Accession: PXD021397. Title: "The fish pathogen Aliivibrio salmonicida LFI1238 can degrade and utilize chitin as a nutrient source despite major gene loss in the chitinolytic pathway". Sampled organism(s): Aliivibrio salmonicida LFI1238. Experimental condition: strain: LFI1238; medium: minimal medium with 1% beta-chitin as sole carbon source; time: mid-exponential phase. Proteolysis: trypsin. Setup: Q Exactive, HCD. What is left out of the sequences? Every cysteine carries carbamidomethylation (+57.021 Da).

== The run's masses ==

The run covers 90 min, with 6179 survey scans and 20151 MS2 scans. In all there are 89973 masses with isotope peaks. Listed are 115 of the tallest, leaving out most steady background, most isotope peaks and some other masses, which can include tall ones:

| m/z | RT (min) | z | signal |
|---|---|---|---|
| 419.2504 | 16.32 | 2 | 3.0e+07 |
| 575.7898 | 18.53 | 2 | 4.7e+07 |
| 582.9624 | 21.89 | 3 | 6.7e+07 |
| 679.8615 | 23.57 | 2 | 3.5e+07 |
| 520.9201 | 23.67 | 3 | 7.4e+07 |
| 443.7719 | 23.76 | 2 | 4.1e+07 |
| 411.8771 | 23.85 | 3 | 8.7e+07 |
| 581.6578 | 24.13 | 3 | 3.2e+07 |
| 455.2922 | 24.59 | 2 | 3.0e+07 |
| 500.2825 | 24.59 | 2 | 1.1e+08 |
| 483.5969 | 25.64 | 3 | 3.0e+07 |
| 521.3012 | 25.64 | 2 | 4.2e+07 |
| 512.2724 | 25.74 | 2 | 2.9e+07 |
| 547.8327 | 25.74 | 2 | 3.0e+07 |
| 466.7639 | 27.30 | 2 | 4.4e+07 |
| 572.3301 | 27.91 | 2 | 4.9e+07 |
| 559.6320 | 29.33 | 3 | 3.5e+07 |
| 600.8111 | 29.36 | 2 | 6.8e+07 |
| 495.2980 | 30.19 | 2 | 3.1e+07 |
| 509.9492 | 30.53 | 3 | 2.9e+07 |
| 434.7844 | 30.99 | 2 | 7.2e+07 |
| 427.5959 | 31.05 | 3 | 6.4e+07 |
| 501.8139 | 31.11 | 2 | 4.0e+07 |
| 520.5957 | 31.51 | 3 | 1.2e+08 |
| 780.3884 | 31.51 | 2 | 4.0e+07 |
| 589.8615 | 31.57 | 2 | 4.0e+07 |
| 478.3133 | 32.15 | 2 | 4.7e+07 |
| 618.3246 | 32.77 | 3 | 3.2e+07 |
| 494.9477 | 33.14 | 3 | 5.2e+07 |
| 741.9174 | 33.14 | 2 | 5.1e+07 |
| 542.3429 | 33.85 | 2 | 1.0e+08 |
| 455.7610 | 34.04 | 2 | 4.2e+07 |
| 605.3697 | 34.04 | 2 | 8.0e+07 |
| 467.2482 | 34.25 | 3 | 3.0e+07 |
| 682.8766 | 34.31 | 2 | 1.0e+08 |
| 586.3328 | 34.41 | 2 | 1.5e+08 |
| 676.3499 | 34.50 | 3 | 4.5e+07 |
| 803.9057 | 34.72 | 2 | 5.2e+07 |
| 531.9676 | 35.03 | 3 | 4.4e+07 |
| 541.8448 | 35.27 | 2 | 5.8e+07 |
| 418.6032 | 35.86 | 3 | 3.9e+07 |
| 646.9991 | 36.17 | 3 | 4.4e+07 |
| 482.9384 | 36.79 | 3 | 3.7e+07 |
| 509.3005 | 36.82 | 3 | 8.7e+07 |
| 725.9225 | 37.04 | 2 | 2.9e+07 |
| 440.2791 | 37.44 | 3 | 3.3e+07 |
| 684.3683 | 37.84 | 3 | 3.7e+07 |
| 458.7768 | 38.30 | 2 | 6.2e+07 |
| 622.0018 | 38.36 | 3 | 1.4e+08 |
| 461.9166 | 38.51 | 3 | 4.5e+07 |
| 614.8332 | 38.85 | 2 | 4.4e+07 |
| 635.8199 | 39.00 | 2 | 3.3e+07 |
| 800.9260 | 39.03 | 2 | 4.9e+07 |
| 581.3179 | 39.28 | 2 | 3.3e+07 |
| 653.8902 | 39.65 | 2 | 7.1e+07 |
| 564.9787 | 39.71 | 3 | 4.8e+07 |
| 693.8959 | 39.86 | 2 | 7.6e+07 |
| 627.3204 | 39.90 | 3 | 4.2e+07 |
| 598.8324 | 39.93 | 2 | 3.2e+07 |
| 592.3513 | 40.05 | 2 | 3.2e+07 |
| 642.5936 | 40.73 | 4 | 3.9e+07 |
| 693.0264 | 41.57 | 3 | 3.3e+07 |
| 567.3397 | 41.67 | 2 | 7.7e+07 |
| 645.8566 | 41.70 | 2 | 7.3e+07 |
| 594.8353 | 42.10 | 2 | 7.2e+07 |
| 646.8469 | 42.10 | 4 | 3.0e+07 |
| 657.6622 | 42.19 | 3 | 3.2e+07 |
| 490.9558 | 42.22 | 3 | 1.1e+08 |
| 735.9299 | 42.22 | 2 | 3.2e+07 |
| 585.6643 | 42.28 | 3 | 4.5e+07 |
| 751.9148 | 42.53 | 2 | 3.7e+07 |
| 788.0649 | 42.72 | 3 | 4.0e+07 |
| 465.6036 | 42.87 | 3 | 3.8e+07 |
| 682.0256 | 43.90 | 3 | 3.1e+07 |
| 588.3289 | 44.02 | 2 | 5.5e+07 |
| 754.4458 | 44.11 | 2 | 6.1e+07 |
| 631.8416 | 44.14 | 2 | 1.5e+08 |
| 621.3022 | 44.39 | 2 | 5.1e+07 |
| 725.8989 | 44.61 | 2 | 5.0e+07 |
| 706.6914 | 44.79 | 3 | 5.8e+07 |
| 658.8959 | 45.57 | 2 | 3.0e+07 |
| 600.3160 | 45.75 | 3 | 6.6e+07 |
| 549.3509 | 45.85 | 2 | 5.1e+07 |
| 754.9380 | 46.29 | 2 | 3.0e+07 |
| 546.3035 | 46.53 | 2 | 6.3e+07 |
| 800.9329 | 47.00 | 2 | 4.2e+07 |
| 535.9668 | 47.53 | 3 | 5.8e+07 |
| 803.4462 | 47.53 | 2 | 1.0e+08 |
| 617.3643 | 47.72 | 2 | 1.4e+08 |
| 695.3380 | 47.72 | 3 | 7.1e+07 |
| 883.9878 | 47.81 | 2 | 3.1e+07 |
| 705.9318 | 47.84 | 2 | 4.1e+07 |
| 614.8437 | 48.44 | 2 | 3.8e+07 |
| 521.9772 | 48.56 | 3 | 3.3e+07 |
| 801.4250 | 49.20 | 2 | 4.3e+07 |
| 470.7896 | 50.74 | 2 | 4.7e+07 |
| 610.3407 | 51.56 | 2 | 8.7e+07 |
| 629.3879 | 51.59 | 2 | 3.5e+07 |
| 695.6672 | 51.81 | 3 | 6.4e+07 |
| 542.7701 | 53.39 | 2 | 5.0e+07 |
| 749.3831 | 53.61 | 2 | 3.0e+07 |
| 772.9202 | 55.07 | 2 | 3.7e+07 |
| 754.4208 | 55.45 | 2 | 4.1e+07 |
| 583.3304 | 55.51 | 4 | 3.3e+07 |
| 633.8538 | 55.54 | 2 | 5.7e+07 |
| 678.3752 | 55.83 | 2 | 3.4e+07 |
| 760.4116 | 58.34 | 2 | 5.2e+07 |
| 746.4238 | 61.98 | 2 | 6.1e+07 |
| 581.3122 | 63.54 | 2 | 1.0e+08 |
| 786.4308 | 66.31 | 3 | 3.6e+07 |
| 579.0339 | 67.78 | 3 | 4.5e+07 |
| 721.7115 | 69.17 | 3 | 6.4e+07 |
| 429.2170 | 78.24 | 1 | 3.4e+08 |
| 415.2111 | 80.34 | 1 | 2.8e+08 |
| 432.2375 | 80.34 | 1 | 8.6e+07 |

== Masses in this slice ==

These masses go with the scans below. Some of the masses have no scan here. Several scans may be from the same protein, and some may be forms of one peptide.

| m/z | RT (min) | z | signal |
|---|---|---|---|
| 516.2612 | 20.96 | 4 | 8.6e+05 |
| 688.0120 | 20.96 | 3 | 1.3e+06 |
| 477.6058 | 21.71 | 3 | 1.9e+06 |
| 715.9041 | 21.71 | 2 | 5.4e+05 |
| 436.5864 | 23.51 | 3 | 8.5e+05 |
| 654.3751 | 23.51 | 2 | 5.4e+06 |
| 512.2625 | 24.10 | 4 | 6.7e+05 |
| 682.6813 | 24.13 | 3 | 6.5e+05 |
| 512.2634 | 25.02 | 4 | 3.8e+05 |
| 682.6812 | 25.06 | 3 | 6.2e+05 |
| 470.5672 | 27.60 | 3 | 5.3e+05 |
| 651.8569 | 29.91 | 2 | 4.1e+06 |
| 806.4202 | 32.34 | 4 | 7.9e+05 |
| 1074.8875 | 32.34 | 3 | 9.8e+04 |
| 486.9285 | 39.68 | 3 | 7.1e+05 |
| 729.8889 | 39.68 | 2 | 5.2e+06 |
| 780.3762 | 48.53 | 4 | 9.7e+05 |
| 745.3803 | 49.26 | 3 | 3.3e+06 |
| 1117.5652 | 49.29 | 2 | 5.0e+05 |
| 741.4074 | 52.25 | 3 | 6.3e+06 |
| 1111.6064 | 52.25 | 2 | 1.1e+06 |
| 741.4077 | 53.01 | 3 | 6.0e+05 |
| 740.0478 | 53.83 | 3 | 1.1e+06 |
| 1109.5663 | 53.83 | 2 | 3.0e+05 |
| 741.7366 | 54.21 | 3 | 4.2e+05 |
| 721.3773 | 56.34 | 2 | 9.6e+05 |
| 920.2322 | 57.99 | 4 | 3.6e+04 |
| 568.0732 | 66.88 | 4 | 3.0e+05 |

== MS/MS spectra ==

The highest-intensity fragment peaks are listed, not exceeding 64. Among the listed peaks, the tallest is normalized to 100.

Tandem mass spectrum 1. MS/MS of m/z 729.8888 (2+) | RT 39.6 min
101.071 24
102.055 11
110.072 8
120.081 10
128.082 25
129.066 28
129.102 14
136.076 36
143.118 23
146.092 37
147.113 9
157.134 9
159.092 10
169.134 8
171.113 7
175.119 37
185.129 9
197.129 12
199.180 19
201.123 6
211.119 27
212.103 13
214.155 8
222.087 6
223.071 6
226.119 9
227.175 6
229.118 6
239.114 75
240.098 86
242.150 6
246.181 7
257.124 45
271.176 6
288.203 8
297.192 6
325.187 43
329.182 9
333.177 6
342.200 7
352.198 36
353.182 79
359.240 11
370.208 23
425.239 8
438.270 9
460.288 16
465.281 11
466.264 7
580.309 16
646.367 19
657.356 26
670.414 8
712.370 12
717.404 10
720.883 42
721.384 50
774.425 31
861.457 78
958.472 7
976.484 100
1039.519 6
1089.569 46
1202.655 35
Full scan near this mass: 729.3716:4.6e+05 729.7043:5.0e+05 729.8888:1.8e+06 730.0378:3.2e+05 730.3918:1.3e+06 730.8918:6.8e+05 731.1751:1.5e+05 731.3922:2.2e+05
First choice: QQLIDSGAWTALR
Confidence: firm, 99%
Runners-up: -
From: Na(+)-translocating NADH-quinone reductase subunit A (nqrA, B6EIC3)
Matched peaks: 101.071 (a1), 129.066 (int(GA)), 157.134 (int(AL-CO)), 159.092 (Imm-W), 175.119 (y1), 185.129 (int(AL)), 199.180 (int(LI-CO)), 201.123 (int(ID-CO)), 214.155 (int(QL-CO)), 227.175 (int(LI)), 229.118 (int(ID)), 239.114 (b2-H2O), 240.098 (b2-NH3), 242.150 (int(QL)), 257.124 (b2), 271.176 (y2-NH3), 288.203 (y2), 342.200 (int(LID)), 352.198 (b3-H2O), 353.182 (b3-NH3), 359.240 (y3), 370.208 (b3), 460.288 (y4), 465.281 (b4-H2O), 466.264 (b4-NH3), 580.309 (b5-H2O), 646.367 (y5), 717.404 (y6), 720.883 (p-H2O^2), 721.384 (p-H2O^2 iso1), 774.425 (y7), 861.457 (y8), 958.472 (y9-H2O), 976.484 (y9), 1089.569 (y10), 1202.655 (y11)

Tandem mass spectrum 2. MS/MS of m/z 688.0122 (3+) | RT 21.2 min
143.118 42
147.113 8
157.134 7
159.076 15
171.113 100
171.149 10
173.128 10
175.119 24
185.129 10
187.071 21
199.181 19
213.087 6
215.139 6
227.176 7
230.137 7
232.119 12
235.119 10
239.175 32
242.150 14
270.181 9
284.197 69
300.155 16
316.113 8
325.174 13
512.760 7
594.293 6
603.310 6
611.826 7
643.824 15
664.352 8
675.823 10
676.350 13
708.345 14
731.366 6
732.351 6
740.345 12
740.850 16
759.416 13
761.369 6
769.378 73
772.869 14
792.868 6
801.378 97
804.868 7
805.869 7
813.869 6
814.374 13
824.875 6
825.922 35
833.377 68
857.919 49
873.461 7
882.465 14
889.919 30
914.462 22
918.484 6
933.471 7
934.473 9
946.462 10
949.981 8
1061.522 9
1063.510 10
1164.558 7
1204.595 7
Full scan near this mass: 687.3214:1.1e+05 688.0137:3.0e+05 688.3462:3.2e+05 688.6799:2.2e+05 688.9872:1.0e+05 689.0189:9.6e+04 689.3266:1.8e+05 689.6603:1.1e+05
First choice: VALLGEEYVGM(+15.99)RPTM(+15.99)HAR
Confidence: good, 90%
Runners-up: -
From: Na(+)-translocating NADH-quinone reductase subunit A (nqrA, B6EIC3)
Matched peaks: 143.118 (a2), 171.113 (b2), 175.119 (y1), 284.197 (b3), 300.155 (int(LGE)), 316.113 (int(GEE)), 594.293 (y10^2), 643.824 (y11-CH4SO^2), 664.352 (y6-CH4SO), 675.823 (y11^2), 708.345 (y12-CH4SO^2), 740.345 (y12^2), 740.850 (y12^2 iso1), 772.869 (y13-CH4SO^2), 801.378 (y14-CH4SO^2), 804.868 (y13^2), 833.377 (y14^2), 857.919 (y15-CH4SO^2), 889.919 (y15^2), 914.462 (y16-CH4SO^2), 946.462 (y16^2)

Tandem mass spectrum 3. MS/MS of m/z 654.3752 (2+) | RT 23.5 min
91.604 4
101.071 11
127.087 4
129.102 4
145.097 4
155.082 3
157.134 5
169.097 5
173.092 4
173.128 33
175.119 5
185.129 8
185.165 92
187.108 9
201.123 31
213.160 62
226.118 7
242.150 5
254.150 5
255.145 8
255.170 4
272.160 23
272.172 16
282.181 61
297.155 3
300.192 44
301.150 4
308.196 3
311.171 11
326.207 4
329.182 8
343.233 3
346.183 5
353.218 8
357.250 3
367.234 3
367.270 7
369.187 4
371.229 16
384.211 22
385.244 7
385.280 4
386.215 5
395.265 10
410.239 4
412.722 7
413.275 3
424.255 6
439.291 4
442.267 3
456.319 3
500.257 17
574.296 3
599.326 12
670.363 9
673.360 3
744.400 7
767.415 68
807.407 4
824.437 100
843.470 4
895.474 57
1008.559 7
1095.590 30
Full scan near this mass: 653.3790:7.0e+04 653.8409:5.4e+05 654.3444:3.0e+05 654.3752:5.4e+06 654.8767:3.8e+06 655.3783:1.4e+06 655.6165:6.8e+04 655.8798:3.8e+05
First choice: IVSLAGPAVNNPR
Confidence: firm, 99%
Runners-up: -
From: Na(+)-translocating NADH-quinone reductase subunit A (nqrA, B6EIC3)
Matched peaks: 127.087 (int(GP-CO)), 155.082 (int(GP)), 157.134 (int(LA-CO)), 169.097 (int(PA)), 173.128 (int(SL-CO)), 175.119 (y1), 185.129 (int(LA)), 185.165 (a2), 187.108 (int(VS)), 201.123 (int(SL)), 213.160 (b2), 226.118 (int(AGP)), 242.150 (int(LAG)), 254.150 (int(SLA-H2O)), 255.145 (y2-NH3), 272.160 (int(SLA)), 272.172 (y2), 282.181 (b3-H2O), 297.155 (int(AGPA)), 300.192 (b3), 329.182 (int(SLAG)), 369.187 (y3-NH3), 371.229 (int(VSLA)), 384.211 (y7^2), 385.280 (a4), 386.215 (y3), 395.265 (b4-H2O), 412.722 (y8^2), 413.275 (b4), 500.257 (y4), 599.326 (y5), 670.363 (y6), 767.415 (y7), 807.407 (y8-NH3), 824.437 (y8), 895.474 (y9), 1008.559 (y10), 1095.590 (y11)

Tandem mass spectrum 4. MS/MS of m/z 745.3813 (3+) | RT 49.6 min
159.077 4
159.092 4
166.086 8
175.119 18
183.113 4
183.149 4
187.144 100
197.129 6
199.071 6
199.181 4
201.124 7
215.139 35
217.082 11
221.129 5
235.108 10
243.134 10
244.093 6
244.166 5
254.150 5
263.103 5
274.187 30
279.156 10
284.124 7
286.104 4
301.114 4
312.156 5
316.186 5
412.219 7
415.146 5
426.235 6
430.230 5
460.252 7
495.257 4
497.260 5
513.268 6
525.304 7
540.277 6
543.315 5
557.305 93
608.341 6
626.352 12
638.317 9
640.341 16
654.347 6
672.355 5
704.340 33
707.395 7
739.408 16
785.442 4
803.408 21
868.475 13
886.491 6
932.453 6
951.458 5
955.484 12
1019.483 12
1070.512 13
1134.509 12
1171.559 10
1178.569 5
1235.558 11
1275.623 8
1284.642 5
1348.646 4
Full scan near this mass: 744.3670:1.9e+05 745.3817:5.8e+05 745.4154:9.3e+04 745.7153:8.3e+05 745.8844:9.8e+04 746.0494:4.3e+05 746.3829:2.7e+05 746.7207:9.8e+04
First choice: TITGASLLELTDSEVM(+15.99)PGEVR
Confidence: firm, 99%
Runners-up: -
From: Na(+)-translocating NADH-quinone reductase subunit A (nqrA, B6EIC3)
Matched peaks: 159.077 (int(TG)), 175.119 (y1), 183.113 (int(SL-H2O)), 187.144 (a2), 197.129 (b2-H2O), 199.071 (int(TD-H2O)), 201.124 (int(SL)), 215.139 (b2), 217.082 (int(TD)), 243.134 (int(LE)), 274.187 (y2), 279.156 (y5^2), 284.124 (int(PGE)), 316.186 (b3), 426.235 (b5-H2O), 460.252 (y4), 513.268 (b6-H2O), 540.277 (y5-NH3), 557.305 (y5), 626.352 (b7-H2O), 640.341 (y6-CH4SO), 704.340 (y6), 739.408 (y7-CH4SO), 803.408 (y7), 868.475 (b9-H2O), 886.491 (b9), 932.453 (y8), 951.458 (y18-NH3^2), 955.484 (y9-CH4SO), 1019.483 (y9), 1070.512 (y10-CH4SO), 1134.509 (y10), 1171.559 (y11-CH4SO), 1235.558 (y11), 1284.642 (y12-CH4SO), 1348.646 (y12)

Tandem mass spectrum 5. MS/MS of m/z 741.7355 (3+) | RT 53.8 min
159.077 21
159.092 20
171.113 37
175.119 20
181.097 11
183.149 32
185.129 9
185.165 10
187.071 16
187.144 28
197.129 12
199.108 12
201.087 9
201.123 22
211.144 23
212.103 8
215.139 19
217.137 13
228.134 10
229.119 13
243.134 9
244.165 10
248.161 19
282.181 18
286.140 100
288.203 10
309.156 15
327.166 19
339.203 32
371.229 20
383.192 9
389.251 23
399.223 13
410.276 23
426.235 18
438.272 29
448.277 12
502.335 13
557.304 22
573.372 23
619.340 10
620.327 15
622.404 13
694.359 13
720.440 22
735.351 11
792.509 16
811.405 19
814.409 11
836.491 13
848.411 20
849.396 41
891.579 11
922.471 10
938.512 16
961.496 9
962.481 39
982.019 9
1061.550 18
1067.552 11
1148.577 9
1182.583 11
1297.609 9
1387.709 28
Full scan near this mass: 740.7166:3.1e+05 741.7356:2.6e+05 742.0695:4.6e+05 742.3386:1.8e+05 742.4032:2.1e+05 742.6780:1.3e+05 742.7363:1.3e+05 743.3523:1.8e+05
First choice: GLDLPIAGVPTQVINDGN(+0.98)SITK
Confidence: good, 95%
Runners-up: -
From: Na(+)-translocating NADH-quinone reductase subunit A (nqrA, B6EIC3)
Matched peaks: 171.113 (b2), 228.134 (int(AGV)), 248.161 (y2), 282.181 (int(PIA)), 286.140 (b3), 309.156 (int(PTQ-H2O)), 327.166 (int(PTQ)), 339.203 (int(PIAG)), 371.229 (a4), 399.223 (b4), 426.235 (int(VPTQ)), 438.272 (int(PIAGV)), 448.277 (y4), 620.327 (y6), 694.359 (y13^2), 735.351 (y7), 836.491 (b9), 849.396 (y8), 962.481 (y9), 1061.550 (y10), 1387.709 (y13)

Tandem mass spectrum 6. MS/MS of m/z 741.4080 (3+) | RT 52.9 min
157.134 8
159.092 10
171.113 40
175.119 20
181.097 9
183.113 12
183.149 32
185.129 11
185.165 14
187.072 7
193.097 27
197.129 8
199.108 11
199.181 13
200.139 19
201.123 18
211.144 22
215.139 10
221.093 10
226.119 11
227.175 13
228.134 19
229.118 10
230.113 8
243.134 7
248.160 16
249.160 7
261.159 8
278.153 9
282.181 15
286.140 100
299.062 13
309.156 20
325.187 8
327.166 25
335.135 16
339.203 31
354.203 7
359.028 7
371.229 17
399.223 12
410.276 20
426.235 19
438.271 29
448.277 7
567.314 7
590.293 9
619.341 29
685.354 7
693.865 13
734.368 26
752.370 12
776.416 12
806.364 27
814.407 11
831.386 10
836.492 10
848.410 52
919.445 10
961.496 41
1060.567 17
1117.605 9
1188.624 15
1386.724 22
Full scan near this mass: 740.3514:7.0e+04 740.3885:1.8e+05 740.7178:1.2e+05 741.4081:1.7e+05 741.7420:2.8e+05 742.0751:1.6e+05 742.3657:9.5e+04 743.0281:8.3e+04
Compared with scan 5, the neutral mass is about 0.98 Da lighter. Recurring here: that scan's b2, b3, b4, b9, y2 and y4. Moved by the same mass: scan 5's y6 to 619.341, y7 to 734.368, y8 to 848.410, y9 to 961.496, y10 to 1060.567.
First choice: GLDLPIAGVPTQVINDGNSITK
Confidence: firm, 99%
Runners-up: -
From: Na(+)-translocating NADH-quinone reductase subunit A (nqrA, B6EIC3)
Matched peaks: 171.113 (b2), 228.134 (int(AGV)), 248.160 (y2), 282.181 (int(PIA)), 286.140 (b3), 309.156 (int(PTQ-H2O)), 325.187 (int(AGVP)), 327.166 (int(PTQ)), 339.203 (int(PIAG)), 371.229 (a4), 399.223 (b4), 426.235 (int(VPTQ)), 438.271 (int(PIAGV)), 448.277 (y4), 619.341 (y6), 685.354 (y13-NH3^2), 693.865 (y13^2), 734.368 (y7), 831.386 (y8-NH3), 836.492 (b9), 848.410 (y8), 961.496 (y9), 1060.567 (y10), 1188.624 (y11), 1386.724 (y13)

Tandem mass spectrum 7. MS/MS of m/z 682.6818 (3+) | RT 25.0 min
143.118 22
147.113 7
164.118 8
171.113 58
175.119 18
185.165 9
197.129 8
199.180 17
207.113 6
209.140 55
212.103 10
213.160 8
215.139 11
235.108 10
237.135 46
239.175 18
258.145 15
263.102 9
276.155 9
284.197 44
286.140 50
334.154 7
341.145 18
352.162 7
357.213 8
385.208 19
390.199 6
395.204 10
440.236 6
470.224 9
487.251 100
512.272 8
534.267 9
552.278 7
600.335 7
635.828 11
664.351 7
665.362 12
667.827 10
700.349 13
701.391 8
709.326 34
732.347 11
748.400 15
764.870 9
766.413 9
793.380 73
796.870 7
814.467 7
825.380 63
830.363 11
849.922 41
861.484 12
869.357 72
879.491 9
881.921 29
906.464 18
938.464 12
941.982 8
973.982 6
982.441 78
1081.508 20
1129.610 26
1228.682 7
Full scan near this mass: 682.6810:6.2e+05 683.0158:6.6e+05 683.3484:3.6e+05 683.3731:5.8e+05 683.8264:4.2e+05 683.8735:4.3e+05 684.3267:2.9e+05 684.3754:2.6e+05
Relative to scan 2, this peptide measures about 15.99 Da lighter. Recurring here: that scan's b2, b3 and y1. Shifted by that mass, divided by the ion's charge: scan 2's y11^2 to 667.827, y12^2 to 732.347, y13^2 to 796.870, y14^2 to 825.380, y15^2 to 881.921.
First choice: VALLGEEYVGMRPTM(+15.99)HAR
Confidence: tentative, 50%
Runners-up: VALLGEEYVGM(+15.99)RPTMHAR - tentative, 40%
The fragments leave the site open.
From: Na(+)-translocating NADH-quinone reductase subunit A (nqrA, B6EIC3)
Matched peaks (best match): 143.118 (a2), 171.113 (b2), 175.119 (y1), 284.197 (b3), 635.828 (y11-CH4SO^2), 664.351 (y6-CH4SO), 667.827 (y11^2), 700.349 (y12-CH4SO^2), 732.347 (y12^2), 764.870 (y13-CH4SO^2), 793.380 (y14-CH4SO^2), 796.870 (y13^2), 825.380 (y14^2), 849.922 (y15-CH4SO^2), 881.921 (y15^2), 906.464 (y16-CH4SO^2), 938.464 (y16^2), 941.982 (y17-CH4SO^2), 973.982 (y17^2)
Probable second peptide in the scan: HVDSLITIPNEK/2 at m/z 683.37, with 147.113 (y1), 237.135 (b2), 276.155 (y2), 352.162 (b3), 390.199 (y3), 487.251 (y4), 552.278 (b5), 600.335 (y5), 665.362 (b6), 766.413 (b7), 814.467 (y7), 879.491 (b8), 1129.610 (y10), 1228.682 (y11)

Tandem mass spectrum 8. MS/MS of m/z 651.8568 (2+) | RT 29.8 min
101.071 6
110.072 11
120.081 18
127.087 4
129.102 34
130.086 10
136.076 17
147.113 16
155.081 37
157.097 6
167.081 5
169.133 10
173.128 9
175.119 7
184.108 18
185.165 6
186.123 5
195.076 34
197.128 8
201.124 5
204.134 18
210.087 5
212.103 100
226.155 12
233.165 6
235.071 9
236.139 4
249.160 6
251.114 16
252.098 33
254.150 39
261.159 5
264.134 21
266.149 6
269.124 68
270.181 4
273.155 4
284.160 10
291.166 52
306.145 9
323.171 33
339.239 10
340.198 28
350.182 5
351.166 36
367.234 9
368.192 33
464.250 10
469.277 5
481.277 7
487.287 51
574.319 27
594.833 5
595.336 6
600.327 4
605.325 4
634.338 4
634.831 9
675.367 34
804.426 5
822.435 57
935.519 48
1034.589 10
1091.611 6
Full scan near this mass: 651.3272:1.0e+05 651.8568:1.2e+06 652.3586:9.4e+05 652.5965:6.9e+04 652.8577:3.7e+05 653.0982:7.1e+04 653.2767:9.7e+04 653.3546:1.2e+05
First choice: NPGVIFTSPVSGK
Confidence: firm, 99%
Runners-up: -
From: Na(+)-translocating NADH-quinone reductase subunit A (nqrA, B6EIC3)
Matched peaks: 120.081 (Imm-F), 127.087 (int(PG-CO)), 129.102 (y1-H2O), 130.086 (y1-NH3), 147.113 (y1), 155.081 (int(PG)), 157.097 (int(GV)), 169.133 (int(PV-CO)), 184.108 (a2), 186.123 (y2-H2O), 195.076 (b2-NH3), 197.128 (int(PV)), 204.134 (y2), 212.103 (b2), 233.165 (int(IF-CO)), 251.114 (b3-H2O), 252.098 (b3-NH3), 254.150 (int(PGV)), 261.159 (int(IF)), 266.149 (int(SPV-H2O)), 269.124 (b3), 270.181 (int(GVI)), 273.155 (y3-H2O), 284.160 (int(SPV)), 291.166 (y3), 340.198 (a4), 350.182 (b4-H2O), 351.166 (b4-NH3), 367.234 (int(PGVI)), 368.192 (b4), 464.250 (b5-NH3), 469.277 (y5-H2O), 481.277 (b5), 487.287 (y5), 574.319 (y6), 594.833 (y12^2), 595.336 (y12^2 iso1), 675.367 (y7), 804.426 (y8-H2O), 822.435 (y8), 935.519 (y9), 1034.589 (y10), 1091.611 (y11)

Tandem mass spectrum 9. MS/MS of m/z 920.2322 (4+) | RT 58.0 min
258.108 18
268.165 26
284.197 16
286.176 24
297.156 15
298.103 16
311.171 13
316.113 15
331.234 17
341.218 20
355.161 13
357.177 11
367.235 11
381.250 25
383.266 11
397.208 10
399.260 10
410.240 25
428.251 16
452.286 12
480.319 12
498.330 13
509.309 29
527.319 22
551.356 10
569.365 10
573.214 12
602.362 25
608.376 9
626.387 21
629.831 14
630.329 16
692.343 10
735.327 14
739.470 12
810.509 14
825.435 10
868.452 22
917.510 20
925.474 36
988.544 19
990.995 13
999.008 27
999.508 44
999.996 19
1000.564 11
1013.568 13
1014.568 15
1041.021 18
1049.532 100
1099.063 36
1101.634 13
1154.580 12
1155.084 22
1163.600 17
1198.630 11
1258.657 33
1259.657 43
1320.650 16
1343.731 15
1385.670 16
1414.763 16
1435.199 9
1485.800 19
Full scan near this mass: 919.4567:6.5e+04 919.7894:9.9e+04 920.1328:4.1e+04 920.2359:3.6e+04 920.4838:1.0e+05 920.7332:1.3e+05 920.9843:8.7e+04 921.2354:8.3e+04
First choice: VLQSVVIAVEGEEQVTFNSYAANQLASLDRDAIK
Confidence: firm, 99%
Runners-up: -
From: Na(+)-translocating NADH-quinone reductase subunit A (nqrA, B6EIC3)
Matched peaks: 258.108 (int(EQ)), 268.165 (int(SVV-H2O)), 284.197 (int(VIA)), 286.176 (int(SVV)), 298.103 (int(EGE-H2O)), 316.113 (int(EGE)), 331.234 (y3), 341.218 (b3), 357.177 (int(EQV)), 383.266 (int(VVIA)), 399.260 (int(SVVI)), 410.240 (b4-H2O), 428.251 (b4), 509.309 (b5-H2O), 527.319 (b5), 602.362 (y5), 608.376 (b6-H2O), 626.387 (b6), 739.470 (b7), 810.509 (b8), 868.452 (y16^2), 917.510 (y8), 925.474 (y17^2), 988.544 (y9), 999.008 (y18^2), 999.508 (y18^2 iso1), 1041.021 (y19-NH3^2), 1049.532 (y19^2), 1099.063 (y20^2), 1101.634 (y10), 1154.580 (y21-NH3^2), 1155.084 (y21-NH3^2 iso1), 1320.650 (y24^2), 1343.731 (y12), 1414.763 (y13), 1485.800 (y14)

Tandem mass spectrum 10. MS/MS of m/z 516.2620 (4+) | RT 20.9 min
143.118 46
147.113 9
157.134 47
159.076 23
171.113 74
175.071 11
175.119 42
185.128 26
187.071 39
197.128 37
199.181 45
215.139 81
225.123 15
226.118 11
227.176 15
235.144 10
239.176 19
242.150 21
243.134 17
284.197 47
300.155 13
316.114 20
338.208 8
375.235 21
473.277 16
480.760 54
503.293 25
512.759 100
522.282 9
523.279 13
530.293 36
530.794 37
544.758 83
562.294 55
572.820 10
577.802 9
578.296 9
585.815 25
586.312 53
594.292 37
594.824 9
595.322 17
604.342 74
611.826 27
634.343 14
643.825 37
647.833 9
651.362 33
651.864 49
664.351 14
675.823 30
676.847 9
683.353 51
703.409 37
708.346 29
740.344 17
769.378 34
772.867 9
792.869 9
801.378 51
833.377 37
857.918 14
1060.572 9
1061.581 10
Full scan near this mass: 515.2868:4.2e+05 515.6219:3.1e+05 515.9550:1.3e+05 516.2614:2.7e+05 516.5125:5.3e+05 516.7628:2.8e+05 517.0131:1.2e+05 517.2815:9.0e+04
Same neutral mass as scan 2, at another charge and at about the same time. The peaks in common include that scan's b2, b3, y1, y10^2, y11^2, y12^2 and y14^2.
First choice: VALLGEEYVGM(+15.99)RPTM(+15.99)HAR
Confidence: good, 90%
Runners-up: -
From: Na(+)-translocating NADH-quinone reductase subunit A (nqrA, B6EIC3)
Matched peaks: 143.118 (a2), 171.113 (b2), 175.119 (y1), 284.197 (b3), 300.155 (int(LGE)), 316.114 (int(GEE)), 512.759 (y9-CH4SO^2), 544.758 (y9^2), 562.294 (y10-CH4SO^2), 594.292 (y10^2), 643.825 (y11-CH4SO^2), 664.351 (y6-CH4SO), 675.823 (y11^2), 708.346 (y12-CH4SO^2), 740.344 (y12^2), 801.378 (y14-CH4SO^2), 833.377 (y14^2)
Probable second peptide in the scan: EILQDNKVTQSLR/3 at m/z 515.29, with 243.134 (b2), 375.235 (y3), 503.293 (y4), 604.342 (y5), 703.409 (y6), 1060.572 (y9)

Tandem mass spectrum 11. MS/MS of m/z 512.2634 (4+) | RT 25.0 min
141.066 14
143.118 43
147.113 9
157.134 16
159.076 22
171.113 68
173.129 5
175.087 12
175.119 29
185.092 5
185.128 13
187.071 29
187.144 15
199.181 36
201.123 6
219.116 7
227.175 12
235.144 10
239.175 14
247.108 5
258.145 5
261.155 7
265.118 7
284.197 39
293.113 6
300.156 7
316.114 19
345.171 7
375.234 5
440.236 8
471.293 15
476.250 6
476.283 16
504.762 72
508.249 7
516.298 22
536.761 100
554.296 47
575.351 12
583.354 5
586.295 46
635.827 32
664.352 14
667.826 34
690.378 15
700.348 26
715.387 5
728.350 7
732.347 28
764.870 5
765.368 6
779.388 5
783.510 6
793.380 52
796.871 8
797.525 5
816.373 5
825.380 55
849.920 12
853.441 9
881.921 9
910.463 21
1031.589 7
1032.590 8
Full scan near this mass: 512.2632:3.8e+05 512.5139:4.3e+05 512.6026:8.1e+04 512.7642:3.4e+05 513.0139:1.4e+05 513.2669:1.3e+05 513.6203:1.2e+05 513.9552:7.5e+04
Compared with scan 2, this peptide measures about 15.99 Da lighter. The peaks in common include that scan's b2, b3 and y1. Shifted by that mass, divided by the ion's charge: scan 2's y10^2 to 586.295, y11^2 to 667.826, y12^2 to 732.347, y13^2 to 796.871, y14^2 to 825.380.
First choice: VALLGEEYVGMRPTM(+15.99)HAR
Confidence: good, 95%
Runners-up: -
From: Na(+)-translocating NADH-quinone reductase subunit A (nqrA, B6EIC3)
Matched peaks: 143.118 (a2), 157.134 (int(AL-CO)), 159.076 (int(GE-CO)), 171.113 (b2), 175.119 (y1), 185.128 (int(AL)), 187.071 (int(GE)), 199.181 (int(LL-CO)), 227.175 (int(LL)), 265.118 (int(EY-CO)), 284.197 (b3), 293.113 (int(EY)), 300.156 (int(LGE)), 316.114 (int(GEE)), 345.171 (int(GMR)), 476.250 (y8-CH4SO^2), 504.762 (y9-CH4SO^2), 508.249 (y8^2), 536.761 (y9^2), 554.296 (y10-CH4SO^2), 586.295 (y10^2), 635.827 (y11-CH4SO^2), 664.352 (y6-CH4SO), 667.826 (y11^2), 700.348 (y12-CH4SO^2), 728.350 (y6), 732.347 (y12^2), 764.870 (y13-CH4SO^2), 765.368 (y13-CH4SO^2 iso1), 793.380 (y14-CH4SO^2), 796.871 (y13^2), 816.373 (y14-H2O^2), 825.380 (y14^2), 849.920 (y15-CH4SO^2), 881.921 (y15^2)

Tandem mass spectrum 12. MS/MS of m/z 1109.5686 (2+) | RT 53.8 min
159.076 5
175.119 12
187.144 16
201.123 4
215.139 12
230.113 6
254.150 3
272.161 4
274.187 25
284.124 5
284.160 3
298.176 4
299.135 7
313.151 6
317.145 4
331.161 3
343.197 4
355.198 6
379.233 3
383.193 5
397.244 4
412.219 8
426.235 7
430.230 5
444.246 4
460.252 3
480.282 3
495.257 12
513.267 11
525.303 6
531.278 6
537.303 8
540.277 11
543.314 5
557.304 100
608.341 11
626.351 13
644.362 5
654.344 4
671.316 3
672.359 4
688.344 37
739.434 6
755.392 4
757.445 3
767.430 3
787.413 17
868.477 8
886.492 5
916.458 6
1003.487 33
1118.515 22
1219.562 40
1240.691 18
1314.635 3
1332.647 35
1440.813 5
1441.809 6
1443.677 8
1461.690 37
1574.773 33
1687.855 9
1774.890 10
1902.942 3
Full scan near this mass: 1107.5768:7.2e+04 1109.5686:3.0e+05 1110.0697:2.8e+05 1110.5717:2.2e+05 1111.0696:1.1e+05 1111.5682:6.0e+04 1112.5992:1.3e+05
Relative to scan 4, this peptide measures about 16.00 Da lighter. The peaks in common include that scan's b2, b9, y1, y2, y4 and y5. Moved by the same mass: that scan's y6 to 688.344, y7 to 787.413, y8 to 916.458, y9 to 1003.487, y10 to 1118.515.
First choice: TITGASLLELTDSEVMPGEVR
Confidence: firm, 99%
Runners-up: -
From: Na(+)-translocating NADH-quinone reductase subunit A (nqrA, B6EIC3)
Matched peaks: 159.076 (int(TG)), 175.119 (y1), 187.144 (a2), 201.123 (int(SL)), 215.139 (b2), 230.113 (int(TGA)), 254.150 (int(ITG-H2O)), 272.161 (int(ITG)), 274.187 (y2), 284.124 (int(PGE)), 298.176 (b3-H2O), 317.145 (int(TGAS)), 343.197 (int(ITGA)), 355.198 (b4-H2O), 383.193 (int(PGEV)), 426.235 (b5-H2O), 444.246 (b5), 460.252 (y4), 513.267 (b6-H2O), 531.278 (b6), 540.277 (y5-NH3), 557.304 (y5), 626.351 (b7-H2O), 644.362 (b7), 671.316 (y6-NH3), 688.344 (y6), 739.434 (b8-H2O), 757.445 (b8), 787.413 (y7), 868.477 (b9-H2O), 886.492 (b9), 916.458 (y8), 1003.487 (y9), 1118.515 (y10), 1219.562 (y11), 1314.635 (y12-H2O), 1332.647 (y12), 1443.677 (y13-H2O), 1461.690 (y13), 1574.773 (y14), 1687.855 (y15), 1774.890 (y16), 1902.942 (y18)

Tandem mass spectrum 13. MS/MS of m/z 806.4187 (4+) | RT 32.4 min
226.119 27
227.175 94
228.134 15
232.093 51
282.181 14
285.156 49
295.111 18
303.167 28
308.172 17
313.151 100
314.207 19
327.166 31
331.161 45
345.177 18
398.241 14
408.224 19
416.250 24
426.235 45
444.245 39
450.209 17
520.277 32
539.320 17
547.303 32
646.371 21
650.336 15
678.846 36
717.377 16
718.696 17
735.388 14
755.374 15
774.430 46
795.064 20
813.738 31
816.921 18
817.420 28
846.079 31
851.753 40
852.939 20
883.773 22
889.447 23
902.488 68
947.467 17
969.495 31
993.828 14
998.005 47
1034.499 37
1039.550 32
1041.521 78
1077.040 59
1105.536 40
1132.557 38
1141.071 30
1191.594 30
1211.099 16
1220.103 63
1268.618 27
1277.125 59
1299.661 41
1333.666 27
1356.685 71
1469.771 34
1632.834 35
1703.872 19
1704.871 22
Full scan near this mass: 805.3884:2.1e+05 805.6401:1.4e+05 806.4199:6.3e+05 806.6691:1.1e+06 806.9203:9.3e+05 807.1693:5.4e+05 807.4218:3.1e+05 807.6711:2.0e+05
First choice: IISGSVLNGTQASGPHAYLGPYHQQVCVLR
Confidence: firm, 99%
Runners-up: -
From: Na(+)-translocating NADH-quinone reductase subunit A (nqrA, B6EIC3)
Matched peaks: 227.175 (b2), 228.134 (int(LN)), 232.093 (int(SGS)), 285.156 (int(LNG)), 313.151 (int(ASGP)), 314.207 (b3), 331.161 (int(SGSV)), 345.177 (int(ISGS)), 520.277 (y8^2), 539.320 (b6-H2O), 547.303 (y4), 646.371 (y5), 650.336 (y10^2), 678.846 (y11^2), 735.388 (y12^2), 774.430 (y6), 813.738 (y22^3), 816.921 (y13^2), 817.420 (y13^2 iso1), 851.753 (y23^3), 889.447 (y24^3), 902.488 (y7), 969.495 (y16^2), 998.005 (y17^2), 1039.550 (y8), 1041.521 (y18^2), 1077.040 (y19^2), 1132.557 (y20-NH3^2), 1141.071 (y20^2), 1191.594 (y21^2), 1211.099 (y22-H2O^2), 1220.103 (y22^2), 1268.618 (y23-NH3^2), 1277.125 (y23^2), 1299.661 (y10), 1333.666 (y24^2), 1356.685 (y11), 1469.771 (y12), 1632.834 (y13), 1703.872 (y14), 1704.871 (y14 iso1)

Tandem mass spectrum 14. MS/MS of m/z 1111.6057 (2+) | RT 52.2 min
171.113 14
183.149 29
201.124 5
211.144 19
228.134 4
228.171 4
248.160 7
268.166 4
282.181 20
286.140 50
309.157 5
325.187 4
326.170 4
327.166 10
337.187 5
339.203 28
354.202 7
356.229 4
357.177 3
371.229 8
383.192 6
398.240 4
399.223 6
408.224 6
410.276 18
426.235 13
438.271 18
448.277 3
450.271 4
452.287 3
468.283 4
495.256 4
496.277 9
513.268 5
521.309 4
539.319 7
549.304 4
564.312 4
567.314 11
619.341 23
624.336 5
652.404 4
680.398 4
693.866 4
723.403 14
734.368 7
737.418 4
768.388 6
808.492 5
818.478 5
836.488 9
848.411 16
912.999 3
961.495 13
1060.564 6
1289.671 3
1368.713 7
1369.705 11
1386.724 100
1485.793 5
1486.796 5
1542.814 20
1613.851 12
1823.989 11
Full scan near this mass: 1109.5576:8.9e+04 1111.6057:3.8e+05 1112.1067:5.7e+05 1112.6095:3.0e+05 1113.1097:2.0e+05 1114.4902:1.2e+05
Same neutral mass as scan 6, in a different charge state. Shared peaks include that scan's y4, y6, y7, y8, y9, y10, y13 and y13^2.
First choice: GLDLPIAGVPTQVINDGNSITK
Confidence: firm, 99%
Runners-up: -
From: Na(+)-translocating NADH-quinone reductase subunit A (nqrA, B6EIC3)
Matched peaks: 171.113 (b2), 183.149 (int(LP-CO)), 201.124 (int(SI)), 211.144 (int(LP)), 228.134 (int(QV)), 248.160 (y2), 282.181 (int(PIA)), 286.140 (b3), 309.157 (int(PTQ-H2O)), 325.187 (int(AGVP)), 326.170 (int(DLP)), 327.166 (int(PTQ)), 339.203 (int(PIAG)), 371.229 (a4), 399.223 (b4), 426.235 (int(VPTQ)), 438.271 (int(PIAGV)), 448.277 (y4), 468.283 (a5), 496.277 (b5), 539.319 (int(PTQVI)), 619.341 (y6), 652.404 (a7), 680.398 (b7), 693.866 (y13^2), 734.368 (y7), 737.418 (b8), 808.492 (a9), 818.478 (b9-H2O), 836.488 (b9), 848.411 (y8), 961.495 (y9), 1060.564 (y10), 1289.671 (y12), 1368.713 (y13-H2O), 1369.705 (y13-NH3), 1386.724 (y13), 1485.793 (y14), 1486.796 (y14 iso1), 1542.814 (y15), 1613.851 (y16), 1823.989 (y18)

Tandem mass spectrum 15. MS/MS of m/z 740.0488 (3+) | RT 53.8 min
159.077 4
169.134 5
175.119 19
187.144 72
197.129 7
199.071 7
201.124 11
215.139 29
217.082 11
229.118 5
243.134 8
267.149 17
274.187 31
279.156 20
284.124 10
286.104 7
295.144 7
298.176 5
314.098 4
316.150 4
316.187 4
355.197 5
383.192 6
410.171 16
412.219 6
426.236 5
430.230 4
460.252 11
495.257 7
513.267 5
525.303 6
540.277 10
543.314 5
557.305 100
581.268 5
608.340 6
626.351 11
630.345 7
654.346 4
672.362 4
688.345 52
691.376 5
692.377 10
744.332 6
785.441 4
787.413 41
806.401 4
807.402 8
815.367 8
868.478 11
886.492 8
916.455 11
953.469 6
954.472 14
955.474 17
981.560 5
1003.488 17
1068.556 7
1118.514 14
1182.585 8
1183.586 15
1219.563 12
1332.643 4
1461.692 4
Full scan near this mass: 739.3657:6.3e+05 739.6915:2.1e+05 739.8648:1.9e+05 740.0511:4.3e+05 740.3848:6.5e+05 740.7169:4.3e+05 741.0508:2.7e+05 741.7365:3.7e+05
The same neutral mass as scan 12, in a different charge state and at about the same time. Shared peaks include that scan's y6, y7, y8, y9, y10, y11, y12 and y13.
First choice: TITGASLLELTDSEVMPGEVR
Confidence: firm, 99%
Runners-up: -
From: Na(+)-translocating NADH-quinone reductase subunit A (nqrA, B6EIC3)
Matched peaks: 159.077 (int(TG)), 175.119 (y1), 187.144 (a2), 197.129 (b2-H2O), 199.071 (int(TD-H2O)), 201.124 (int(SL)), 215.139 (b2), 217.082 (int(TD)), 229.118 (int(EV)), 243.134 (int(LE)), 274.187 (y2), 279.156 (y5^2), 284.124 (int(PGE)), 298.176 (b3-H2O), 316.150 (int(SEV)), 316.187 (b3), 355.197 (b4-H2O), 383.192 (int(PGEV)), 426.236 (b5-H2O), 460.252 (y4), 513.267 (b6-H2O), 540.277 (y5-NH3), 557.305 (y5), 626.351 (b7-H2O), 688.345 (y6), 787.413 (y7), 868.478 (b9-H2O), 886.492 (b9), 916.455 (y8), 981.560 (b10-H2O), 1003.488 (y9), 1118.514 (y10), 1219.563 (y11), 1332.643 (y12), 1461.692 (y13)

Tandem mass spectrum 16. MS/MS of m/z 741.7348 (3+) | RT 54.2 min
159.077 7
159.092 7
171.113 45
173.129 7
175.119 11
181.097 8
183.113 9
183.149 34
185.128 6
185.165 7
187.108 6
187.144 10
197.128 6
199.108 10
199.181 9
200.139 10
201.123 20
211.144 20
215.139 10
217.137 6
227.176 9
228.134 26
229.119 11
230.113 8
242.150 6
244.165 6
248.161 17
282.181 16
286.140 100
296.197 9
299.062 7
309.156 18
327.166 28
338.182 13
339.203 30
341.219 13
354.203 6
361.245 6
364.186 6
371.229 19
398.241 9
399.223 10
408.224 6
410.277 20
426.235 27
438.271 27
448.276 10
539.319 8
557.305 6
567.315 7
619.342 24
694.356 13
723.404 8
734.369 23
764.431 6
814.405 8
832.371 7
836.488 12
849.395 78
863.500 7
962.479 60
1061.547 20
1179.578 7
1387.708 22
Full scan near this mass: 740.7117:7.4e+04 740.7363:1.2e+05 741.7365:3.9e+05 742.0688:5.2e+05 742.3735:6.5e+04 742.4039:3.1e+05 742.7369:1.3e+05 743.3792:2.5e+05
Same precursor as scan 5 and at about the same time. A modification may sit on another residue here, which would move the fragments between the two sites. Recurring here: scan 5's b9, y2, y4, y8, y9, y10, y13 and y13^2.
First choice: GLDLPIAGVPTQVIN(+0.98)DGNSITK
Confidence: firm, 99%
Runners-up: -
From: Na(+)-translocating NADH-quinone reductase subunit A (nqrA, B6EIC3)
Matched peaks: 171.113 (b2), 173.129 (int(SI-CO)), 181.097 (int(PT-H2O)), 183.113 (int(SI-H2O)), 183.149 (int(LP-CO)), 185.128 (int(IA)), 187.144 (int(IT-CO)), 197.128 (int(VP)), 199.108 (int(PT)), 200.139 (int(QV-CO)), 201.123 (int(SI)), 211.144 (int(LP)), 215.139 (int(IT)), 228.134 (int(QV)), 229.119 (int(LD)), 230.113 (int(TQ)), 242.150 (int(IAG)), 248.161 (y2), 282.181 (int(PIA)), 286.140 (b3), 309.156 (int(PTQ-H2O)), 327.166 (int(PTQ)), 339.203 (int(PIAG)), 341.219 (int(QVI)), 361.245 (y3), 371.229 (a4), 399.223 (b4), 426.235 (int(VPTQ)), 438.271 (int(PIAGV)), 448.276 (y4), 539.319 (int(PTQVI)), 619.342 (y6), 694.356 (y13^2), 734.369 (y7), 832.371 (y8-NH3), 836.488 (b9), 849.395 (y8), 962.479 (y9), 1061.547 (y10), 1387.708 (y13)

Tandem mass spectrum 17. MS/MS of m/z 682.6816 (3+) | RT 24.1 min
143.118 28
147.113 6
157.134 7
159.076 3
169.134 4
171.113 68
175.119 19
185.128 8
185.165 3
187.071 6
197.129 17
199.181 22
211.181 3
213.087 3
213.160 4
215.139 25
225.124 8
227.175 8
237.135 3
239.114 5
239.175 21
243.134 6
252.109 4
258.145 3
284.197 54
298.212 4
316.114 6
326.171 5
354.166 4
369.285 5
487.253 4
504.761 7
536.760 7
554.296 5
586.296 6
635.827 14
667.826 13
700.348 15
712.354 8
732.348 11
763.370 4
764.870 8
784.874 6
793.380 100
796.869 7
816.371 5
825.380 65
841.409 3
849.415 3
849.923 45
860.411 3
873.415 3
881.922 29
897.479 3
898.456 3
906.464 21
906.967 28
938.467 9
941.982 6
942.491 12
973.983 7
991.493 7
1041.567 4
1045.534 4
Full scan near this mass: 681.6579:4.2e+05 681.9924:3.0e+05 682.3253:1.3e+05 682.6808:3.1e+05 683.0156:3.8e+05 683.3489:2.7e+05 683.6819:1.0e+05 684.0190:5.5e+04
The same neutral mass as scan 11, at another charge. A modification may sit on another residue here, which would move the fragments between the two sites. The peaks in common include that scan's y1, y9^2, y10^2, y11^2, y12^2, y13^2, y14^2 and y15^2.
First choice: VALLGEEYVGM(+15.99)RPTMHAR
Confidence: good, 95%
Runners-up: -
From: Na(+)-translocating NADH-quinone reductase subunit A (nqrA, B6EIC3)
Matched peaks: 143.118 (a2), 157.134 (int(AL-CO)), 159.076 (int(GE-CO)), 171.113 (b2), 175.119 (y1), 185.128 (int(AL)), 187.071 (int(GE)), 199.181 (int(LL-CO)), 227.175 (int(LL)), 284.197 (b3), 298.212 (int(ALL)), 316.114 (int(GEE)), 504.761 (y9-CH4SO^2), 536.760 (y9^2), 554.296 (y10-CH4SO^2), 586.296 (y10^2), 635.827 (y11-CH4SO^2), 667.826 (y11^2), 700.348 (y12-CH4SO^2), 712.354 (y6), 732.348 (y12^2), 764.870 (y13-CH4SO^2), 793.380 (y14-CH4SO^2), 796.869 (y13^2), 816.371 (y14-H2O^2), 825.380 (y14^2), 849.923 (y15-CH4SO^2), 873.415 (y15-NH3^2), 881.922 (y15^2), 906.464 (y16-CH4SO^2), 906.967 (y16-CH4SO^2 iso1), 938.467 (y16^2), 941.982 (y17-CH4SO^2), 942.491 (y17-CH4SO^2 iso1), 973.983 (y17^2)

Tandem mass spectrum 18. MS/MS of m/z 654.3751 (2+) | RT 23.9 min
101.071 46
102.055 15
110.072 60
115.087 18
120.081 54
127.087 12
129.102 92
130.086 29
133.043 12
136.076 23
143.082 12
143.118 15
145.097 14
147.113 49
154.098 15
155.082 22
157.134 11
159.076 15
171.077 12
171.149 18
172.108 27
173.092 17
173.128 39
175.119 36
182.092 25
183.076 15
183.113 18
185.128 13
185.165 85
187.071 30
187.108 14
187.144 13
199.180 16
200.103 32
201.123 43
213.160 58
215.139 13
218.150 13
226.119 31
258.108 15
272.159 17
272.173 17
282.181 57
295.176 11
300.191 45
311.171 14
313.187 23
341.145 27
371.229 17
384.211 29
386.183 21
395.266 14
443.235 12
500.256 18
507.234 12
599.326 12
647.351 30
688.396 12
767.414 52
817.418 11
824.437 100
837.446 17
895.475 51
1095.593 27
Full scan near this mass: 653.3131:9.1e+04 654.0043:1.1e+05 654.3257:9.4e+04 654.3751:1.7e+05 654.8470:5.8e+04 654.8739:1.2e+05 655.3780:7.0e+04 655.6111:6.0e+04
Same precursor as scan 3 and at about the same time. Shared peaks include that scan's y2, y4, y5, y7, y7^2, y8, y9 and y11.
First choice: IVSLAGPAVNNPR
Confidence: firm, 99%
Runners-up: -
From: Na(+)-translocating NADH-quinone reductase subunit A (nqrA, B6EIC3)
Matched peaks: 175.119 (y1), 185.165 (a2), 213.160 (b2), 226.119 (int(AGP)), 272.159 (int(SLA)), 272.173 (y2), 282.181 (b3-H2O), 300.191 (b3), 371.229 (int(VSLA)), 384.211 (y7^2), 395.266 (b4-H2O), 500.256 (y4), 599.326 (y5), 767.414 (y7), 824.437 (y8), 895.475 (y9), 1095.593 (y11)

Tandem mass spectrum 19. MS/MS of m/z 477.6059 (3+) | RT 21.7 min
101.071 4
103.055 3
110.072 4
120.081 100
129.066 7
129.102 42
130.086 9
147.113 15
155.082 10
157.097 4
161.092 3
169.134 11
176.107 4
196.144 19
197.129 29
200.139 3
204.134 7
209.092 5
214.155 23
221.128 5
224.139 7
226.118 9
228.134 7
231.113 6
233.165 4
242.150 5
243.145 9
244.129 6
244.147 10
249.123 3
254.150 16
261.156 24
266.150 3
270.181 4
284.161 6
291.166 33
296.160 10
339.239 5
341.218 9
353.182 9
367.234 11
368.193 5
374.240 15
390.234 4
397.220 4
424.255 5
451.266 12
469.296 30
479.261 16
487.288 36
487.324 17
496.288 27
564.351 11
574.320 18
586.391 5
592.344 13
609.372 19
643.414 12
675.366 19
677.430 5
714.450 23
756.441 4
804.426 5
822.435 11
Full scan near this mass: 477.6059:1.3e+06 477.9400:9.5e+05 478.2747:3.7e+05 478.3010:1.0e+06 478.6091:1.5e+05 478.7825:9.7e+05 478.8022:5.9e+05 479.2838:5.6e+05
Compared with scan 8, this peptide measures about 128.10 Da heavier. Recurring here: that scan's y1, y2, y3, y5, y6, y7 and y8. Shifted by that mass: scan 8's b3 to 397.220 (b4 here), b4 to 496.288 (b5 here), b5 to 609.372 (b6 here).
First choice: KNPGVIFTSPVSGK
Confidence: firm, 99%
Runners-up: -
From: Na(+)-translocating NADH-quinone reductase subunit A (nqrA, B6EIC3)
Matched peaks: 120.081 (Imm-F), 129.102 (y1-H2O), 130.086 (y1-NH3), 147.113 (y1), 155.082 (int(PG)), 157.097 (int(GV)), 169.134 (int(PV-CO)), 197.129 (int(PV)), 204.134 (y2), 221.128 (int(FT-CO)), 226.118 (b2-NH3), 231.113 (int(FT-H2O)), 243.145 (b2), 244.129 (int(VSG)), 244.147 (y5^2), 249.123 (int(FT)), 254.150 (int(PGV)), 266.150 (int(SPV-H2O)), 270.181 (int(GVI)), 284.161 (int(SPV)), 291.166 (y3), 367.234 (int(PGVI)), 368.193 (int(NPGV)), 390.234 (y4), 397.220 (b4), 479.261 (b5-NH3), 487.288 (y5), 496.288 (b5), 574.320 (y6), 592.344 (b6-NH3), 609.372 (b6), 675.366 (y7), 756.441 (b7), 804.426 (y8-H2O), 822.435 (y8)

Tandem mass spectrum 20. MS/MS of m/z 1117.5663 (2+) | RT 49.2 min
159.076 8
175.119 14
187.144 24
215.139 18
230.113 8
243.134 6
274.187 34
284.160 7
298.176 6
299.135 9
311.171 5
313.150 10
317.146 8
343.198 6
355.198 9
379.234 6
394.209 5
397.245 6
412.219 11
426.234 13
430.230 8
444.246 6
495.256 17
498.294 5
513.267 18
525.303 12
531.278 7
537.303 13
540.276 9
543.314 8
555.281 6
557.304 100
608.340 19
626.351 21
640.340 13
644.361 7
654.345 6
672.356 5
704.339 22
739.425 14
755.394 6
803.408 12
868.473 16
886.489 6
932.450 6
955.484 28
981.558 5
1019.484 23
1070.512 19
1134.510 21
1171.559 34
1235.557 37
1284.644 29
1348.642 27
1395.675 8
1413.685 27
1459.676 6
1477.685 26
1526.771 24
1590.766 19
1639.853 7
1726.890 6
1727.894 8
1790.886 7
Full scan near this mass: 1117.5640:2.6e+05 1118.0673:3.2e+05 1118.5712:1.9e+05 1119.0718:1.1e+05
Same neutral mass as scan 4, in a different charge state and at about the same time. Shared peaks include scan 4's y5, y6, y7, y8, y9, y10, y11 and y12.
First choice: TITGASLLELTDSEVM(+15.99)PGEVR
Confidence: firm, 99%
Runners-up: -
From: Na(+)-translocating NADH-quinone reductase subunit A (nqrA, B6EIC3)
Matched peaks: 159.076 (int(TG)), 175.119 (y1), 187.144 (a2), 215.139 (b2), 230.113 (int(TGA)), 243.134 (int(LE)), 274.187 (y2), 298.176 (b3-H2O), 317.146 (int(TGAS)), 343.198 (int(ITGA)), 355.198 (b4-H2O), 426.234 (b5-H2O), 444.246 (b5), 513.267 (b6-H2O), 531.278 (b6), 540.276 (y5-NH3), 557.304 (y5), 626.351 (b7-H2O), 640.340 (y6-CH4SO), 644.361 (b7), 704.339 (y6), 803.408 (y7), 868.473 (b9-H2O), 886.489 (b9), 932.450 (y8), 955.484 (y9-CH4SO), 981.558 (b10-H2O), 1019.484 (y9), 1070.512 (y10-CH4SO), 1134.510 (y10), 1171.559 (y11-CH4SO), 1235.557 (y11), 1284.644 (y12-CH4SO), 1348.642 (y12), 1413.685 (y13-CH4SO), 1459.676 (y13-H2O), 1477.685 (y13), 1526.771 (y14-CH4SO), 1590.766 (y14), 1639.853 (y15-CH4SO), 1726.890 (y16-CH4SO), 1727.894 (y16-CH4SO iso1), 1790.886 (y16)

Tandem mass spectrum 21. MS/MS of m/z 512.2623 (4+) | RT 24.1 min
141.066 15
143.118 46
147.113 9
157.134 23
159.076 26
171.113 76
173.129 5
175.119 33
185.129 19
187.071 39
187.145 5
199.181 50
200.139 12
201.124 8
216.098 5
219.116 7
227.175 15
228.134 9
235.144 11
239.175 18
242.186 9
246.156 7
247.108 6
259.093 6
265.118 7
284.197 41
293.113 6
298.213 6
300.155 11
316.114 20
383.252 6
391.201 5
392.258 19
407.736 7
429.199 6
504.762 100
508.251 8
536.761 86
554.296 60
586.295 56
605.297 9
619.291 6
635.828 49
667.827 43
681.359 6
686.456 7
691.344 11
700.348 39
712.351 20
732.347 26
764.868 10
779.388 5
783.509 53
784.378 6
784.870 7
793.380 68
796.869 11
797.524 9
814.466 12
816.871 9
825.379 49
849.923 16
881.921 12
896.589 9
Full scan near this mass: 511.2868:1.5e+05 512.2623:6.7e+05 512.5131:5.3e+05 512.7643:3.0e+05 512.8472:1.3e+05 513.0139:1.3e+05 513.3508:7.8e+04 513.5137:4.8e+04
The same neutral mass as scan 17, in a different charge state and at about the same time. The peaks in common include scan 17's y6, y9^2, y10^2, y11^2, y12^2, y13^2, y14^2 and y15^2.
First choice: VALLGEEYVGM(+15.99)RPTMHAR
Confidence: fair, 80%
Runners-up: VALLGEEYVGMRPTM(+15.99)HAR - speculative, 20%
The fragments leave the site open.
From: Na(+)-translocating NADH-quinone reductase subunit A (nqrA, B6EIC3)
Matched peaks (best match): 143.118 (a2), 171.113 (b2), 175.119 (y1), 246.156 (y2), 284.197 (b3), 298.213 (int(ALL)), 300.155 (int(LGE)), 316.114 (int(GEE)), 391.201 (y10^3), 429.199 (int(LGEE)), 504.762 (y9-CH4SO^2), 508.251 (y8^2), 536.761 (y9^2), 554.296 (y10-CH4SO^2), 586.295 (y10^2), 635.828 (y11-CH4SO^2), 667.827 (y11^2), 700.348 (y12-CH4SO^2), 712.351 (y6), 732.347 (y12^2), 764.868 (y13-CH4SO^2), 793.380 (y14-CH4SO^2), 796.869 (y13^2), 816.871 (y14-NH3^2), 825.379 (y14^2), 849.923 (y15-CH4SO^2), 881.921 (y15^2)

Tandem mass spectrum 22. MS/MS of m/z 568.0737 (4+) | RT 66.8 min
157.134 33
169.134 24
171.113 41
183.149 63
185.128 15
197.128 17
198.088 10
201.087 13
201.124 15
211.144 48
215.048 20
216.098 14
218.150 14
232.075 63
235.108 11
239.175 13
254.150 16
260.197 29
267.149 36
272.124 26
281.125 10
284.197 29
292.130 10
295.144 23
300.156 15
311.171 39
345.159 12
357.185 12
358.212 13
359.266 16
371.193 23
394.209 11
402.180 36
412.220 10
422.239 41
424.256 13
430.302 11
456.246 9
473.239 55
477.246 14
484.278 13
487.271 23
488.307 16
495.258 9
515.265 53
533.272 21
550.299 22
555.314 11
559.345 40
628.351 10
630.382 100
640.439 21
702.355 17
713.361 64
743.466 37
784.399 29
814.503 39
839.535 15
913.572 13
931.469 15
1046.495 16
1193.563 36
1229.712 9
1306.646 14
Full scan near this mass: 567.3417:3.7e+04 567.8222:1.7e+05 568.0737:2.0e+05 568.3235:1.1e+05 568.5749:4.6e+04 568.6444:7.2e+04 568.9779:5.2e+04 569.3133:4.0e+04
First choice: ACIGIITNPVNTTVAIAAEVLK at M+1
Confidence: good, 90%
Runners-up: -
From: Malate dehydrogenase (mdh, B6EL39)
Matched peaks: 232.075 (b2), 260.197 (y2), 272.124 (int(AAE)), 284.197 (int(IGI)), 300.156 (int(AEV)), 311.171 (int(NPV)), 345.159 (b3), 359.266 (y3), 371.193 (int(AAEV)), 402.180 (b4), 412.220 (int(TNPV)), 487.271 (a5), 488.307 (y4), 515.265 (b5), 559.345 (y5), 628.351 (b6), 630.382 (y6), 743.466 (y7), 814.503 (y8), 913.572 (y9), 1229.712 (y12)

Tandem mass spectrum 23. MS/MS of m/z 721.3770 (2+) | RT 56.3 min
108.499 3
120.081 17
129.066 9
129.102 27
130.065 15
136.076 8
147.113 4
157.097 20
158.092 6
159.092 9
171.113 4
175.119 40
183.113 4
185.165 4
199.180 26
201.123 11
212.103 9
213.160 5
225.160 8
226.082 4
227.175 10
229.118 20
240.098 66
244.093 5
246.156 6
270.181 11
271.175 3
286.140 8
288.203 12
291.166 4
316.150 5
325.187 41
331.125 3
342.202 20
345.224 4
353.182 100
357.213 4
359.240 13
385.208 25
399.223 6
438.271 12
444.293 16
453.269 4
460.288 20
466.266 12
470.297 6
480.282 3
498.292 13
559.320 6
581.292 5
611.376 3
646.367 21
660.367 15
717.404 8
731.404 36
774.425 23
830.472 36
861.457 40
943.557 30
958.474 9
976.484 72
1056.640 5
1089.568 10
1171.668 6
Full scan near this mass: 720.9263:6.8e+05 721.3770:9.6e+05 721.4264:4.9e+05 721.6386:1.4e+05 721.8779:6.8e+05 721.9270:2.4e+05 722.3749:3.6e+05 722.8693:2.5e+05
Against scan 1, this peptide measures about 17.02 Da lighter. Shared peaks include scan 1's y3, y4, y5, y6, y7, y8, y9 and y10. Moved by the same mass: scan 1's b2 to 240.098, b3 to 353.182.
First choice: (-17.03)-QQLIDSGAWTALR
Confidence: firm, 99%
Runners-up: -
From: Na(+)-translocating NADH-quinone reductase subunit A (nqrA, B6EIC3)
Matched peaks: 129.066 (int(GA)), 158.092 (y1-NH3), 159.092 (Imm-W), 175.119 (y1), 199.180 (int(LI-CO)), 201.123 (int(ID-CO)), 212.103 (a2), 227.175 (int(LI)), 229.118 (int(ID)), 240.098 (b2), 271.175 (y2-NH3), 288.203 (y2), 316.150 (int(IDS)), 325.187 (a3), 331.125 (int(DSGA)), 342.202 (int(LID)), 353.182 (b3), 359.240 (y3), 438.271 (a4), 460.288 (y4), 466.266 (b4), 581.292 (b5), 646.367 (y5), 717.404 (y6), 774.425 (y7), 861.457 (y8), 958.474 (y9-H2O), 976.484 (y9), 1089.568 (y10)

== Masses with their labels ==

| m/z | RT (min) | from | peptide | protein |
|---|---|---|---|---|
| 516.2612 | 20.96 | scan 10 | VALLGEEYVGM(+15.99)RPTM(+15.99)HAR | nqrA |
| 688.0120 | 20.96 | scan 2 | VALLGEEYVGM(+15.99)RPTM(+15.99)HAR | nqrA |
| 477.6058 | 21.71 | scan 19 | KNPGVIFTSPVSGK | nqrA |
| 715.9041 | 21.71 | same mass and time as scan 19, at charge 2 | KNPGVIFTSPVSGK | nqrA |
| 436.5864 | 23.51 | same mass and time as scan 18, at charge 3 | IVSLAGPAVNNPR | nqrA |
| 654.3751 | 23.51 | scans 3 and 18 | IVSLAGPAVNNPR | nqrA |
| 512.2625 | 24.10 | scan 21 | VALLGEEYVGM(+15.99)RPTMHAR (site uncertain) | nqrA |
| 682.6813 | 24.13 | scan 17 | VALLGEEYVGM(+15.99)RPTMHAR | nqrA |
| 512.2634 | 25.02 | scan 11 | VALLGEEYVGMRPTM(+15.99)HAR | nqrA |
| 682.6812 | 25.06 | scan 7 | VALLGEEYVGMRPTM(+15.99)HAR (site uncertain) | nqrA |
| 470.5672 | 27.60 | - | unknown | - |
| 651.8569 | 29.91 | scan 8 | NPGVIFTSPVSGK | nqrA |
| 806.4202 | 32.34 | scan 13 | IISGSVLNGTQASGPHAYLGPYHQQVCVLR | nqrA |
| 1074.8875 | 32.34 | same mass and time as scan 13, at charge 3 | IISGSVLNGTQASGPHAYLGPYHQQVCVLR | nqrA |
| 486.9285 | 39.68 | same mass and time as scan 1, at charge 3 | QQLIDSGAWTALR | nqrA |
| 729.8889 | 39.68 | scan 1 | QQLIDSGAWTALR | nqrA |
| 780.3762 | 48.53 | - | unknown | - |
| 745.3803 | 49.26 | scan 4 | TITGASLLELTDSEVM(+15.99)PGEVR | nqrA |
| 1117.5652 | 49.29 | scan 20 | TITGASLLELTDSEVM(+15.99)PGEVR | nqrA |
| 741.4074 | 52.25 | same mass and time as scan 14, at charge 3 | GLDLPIAGVPTQVINDGNSITK | nqrA |
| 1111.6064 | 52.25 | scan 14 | GLDLPIAGVPTQVINDGNSITK | nqrA |
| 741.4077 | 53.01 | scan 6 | GLDLPIAGVPTQVINDGNSITK | nqrA |
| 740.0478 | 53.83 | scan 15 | TITGASLLELTDSEVMPGEVR | nqrA |
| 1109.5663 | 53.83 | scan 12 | TITGASLLELTDSEVMPGEVR | nqrA |
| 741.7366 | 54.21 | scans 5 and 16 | GLDLPIAGVPTQVIN(+0.98)DGNSITK | nqrA |
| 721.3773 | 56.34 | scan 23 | (-17.03)-QQLIDSGAWTALR | nqrA |
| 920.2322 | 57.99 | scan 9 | VLQSVVIAVEGEEQVTFNSYAANQLASLDRDAIK | nqrA |
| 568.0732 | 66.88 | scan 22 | ACIGIITNPVNTTVAIAAEVLK at M+1 | mdh |

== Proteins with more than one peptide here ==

- Scans 1, 2, 3, 4, 5, 6, 7, 8, 9, 10, 11, 12, 13, 14, 15, 16, 17, 18, 19, 20, 21 and 23: 9 peptides of Na(+)-translocating NADH-quinone reductase subunit A (nqrA, B6EIC3). These scans cover residues 7-46, 62-75, 86-132, 261-273 and 277-327 of its 446 residues.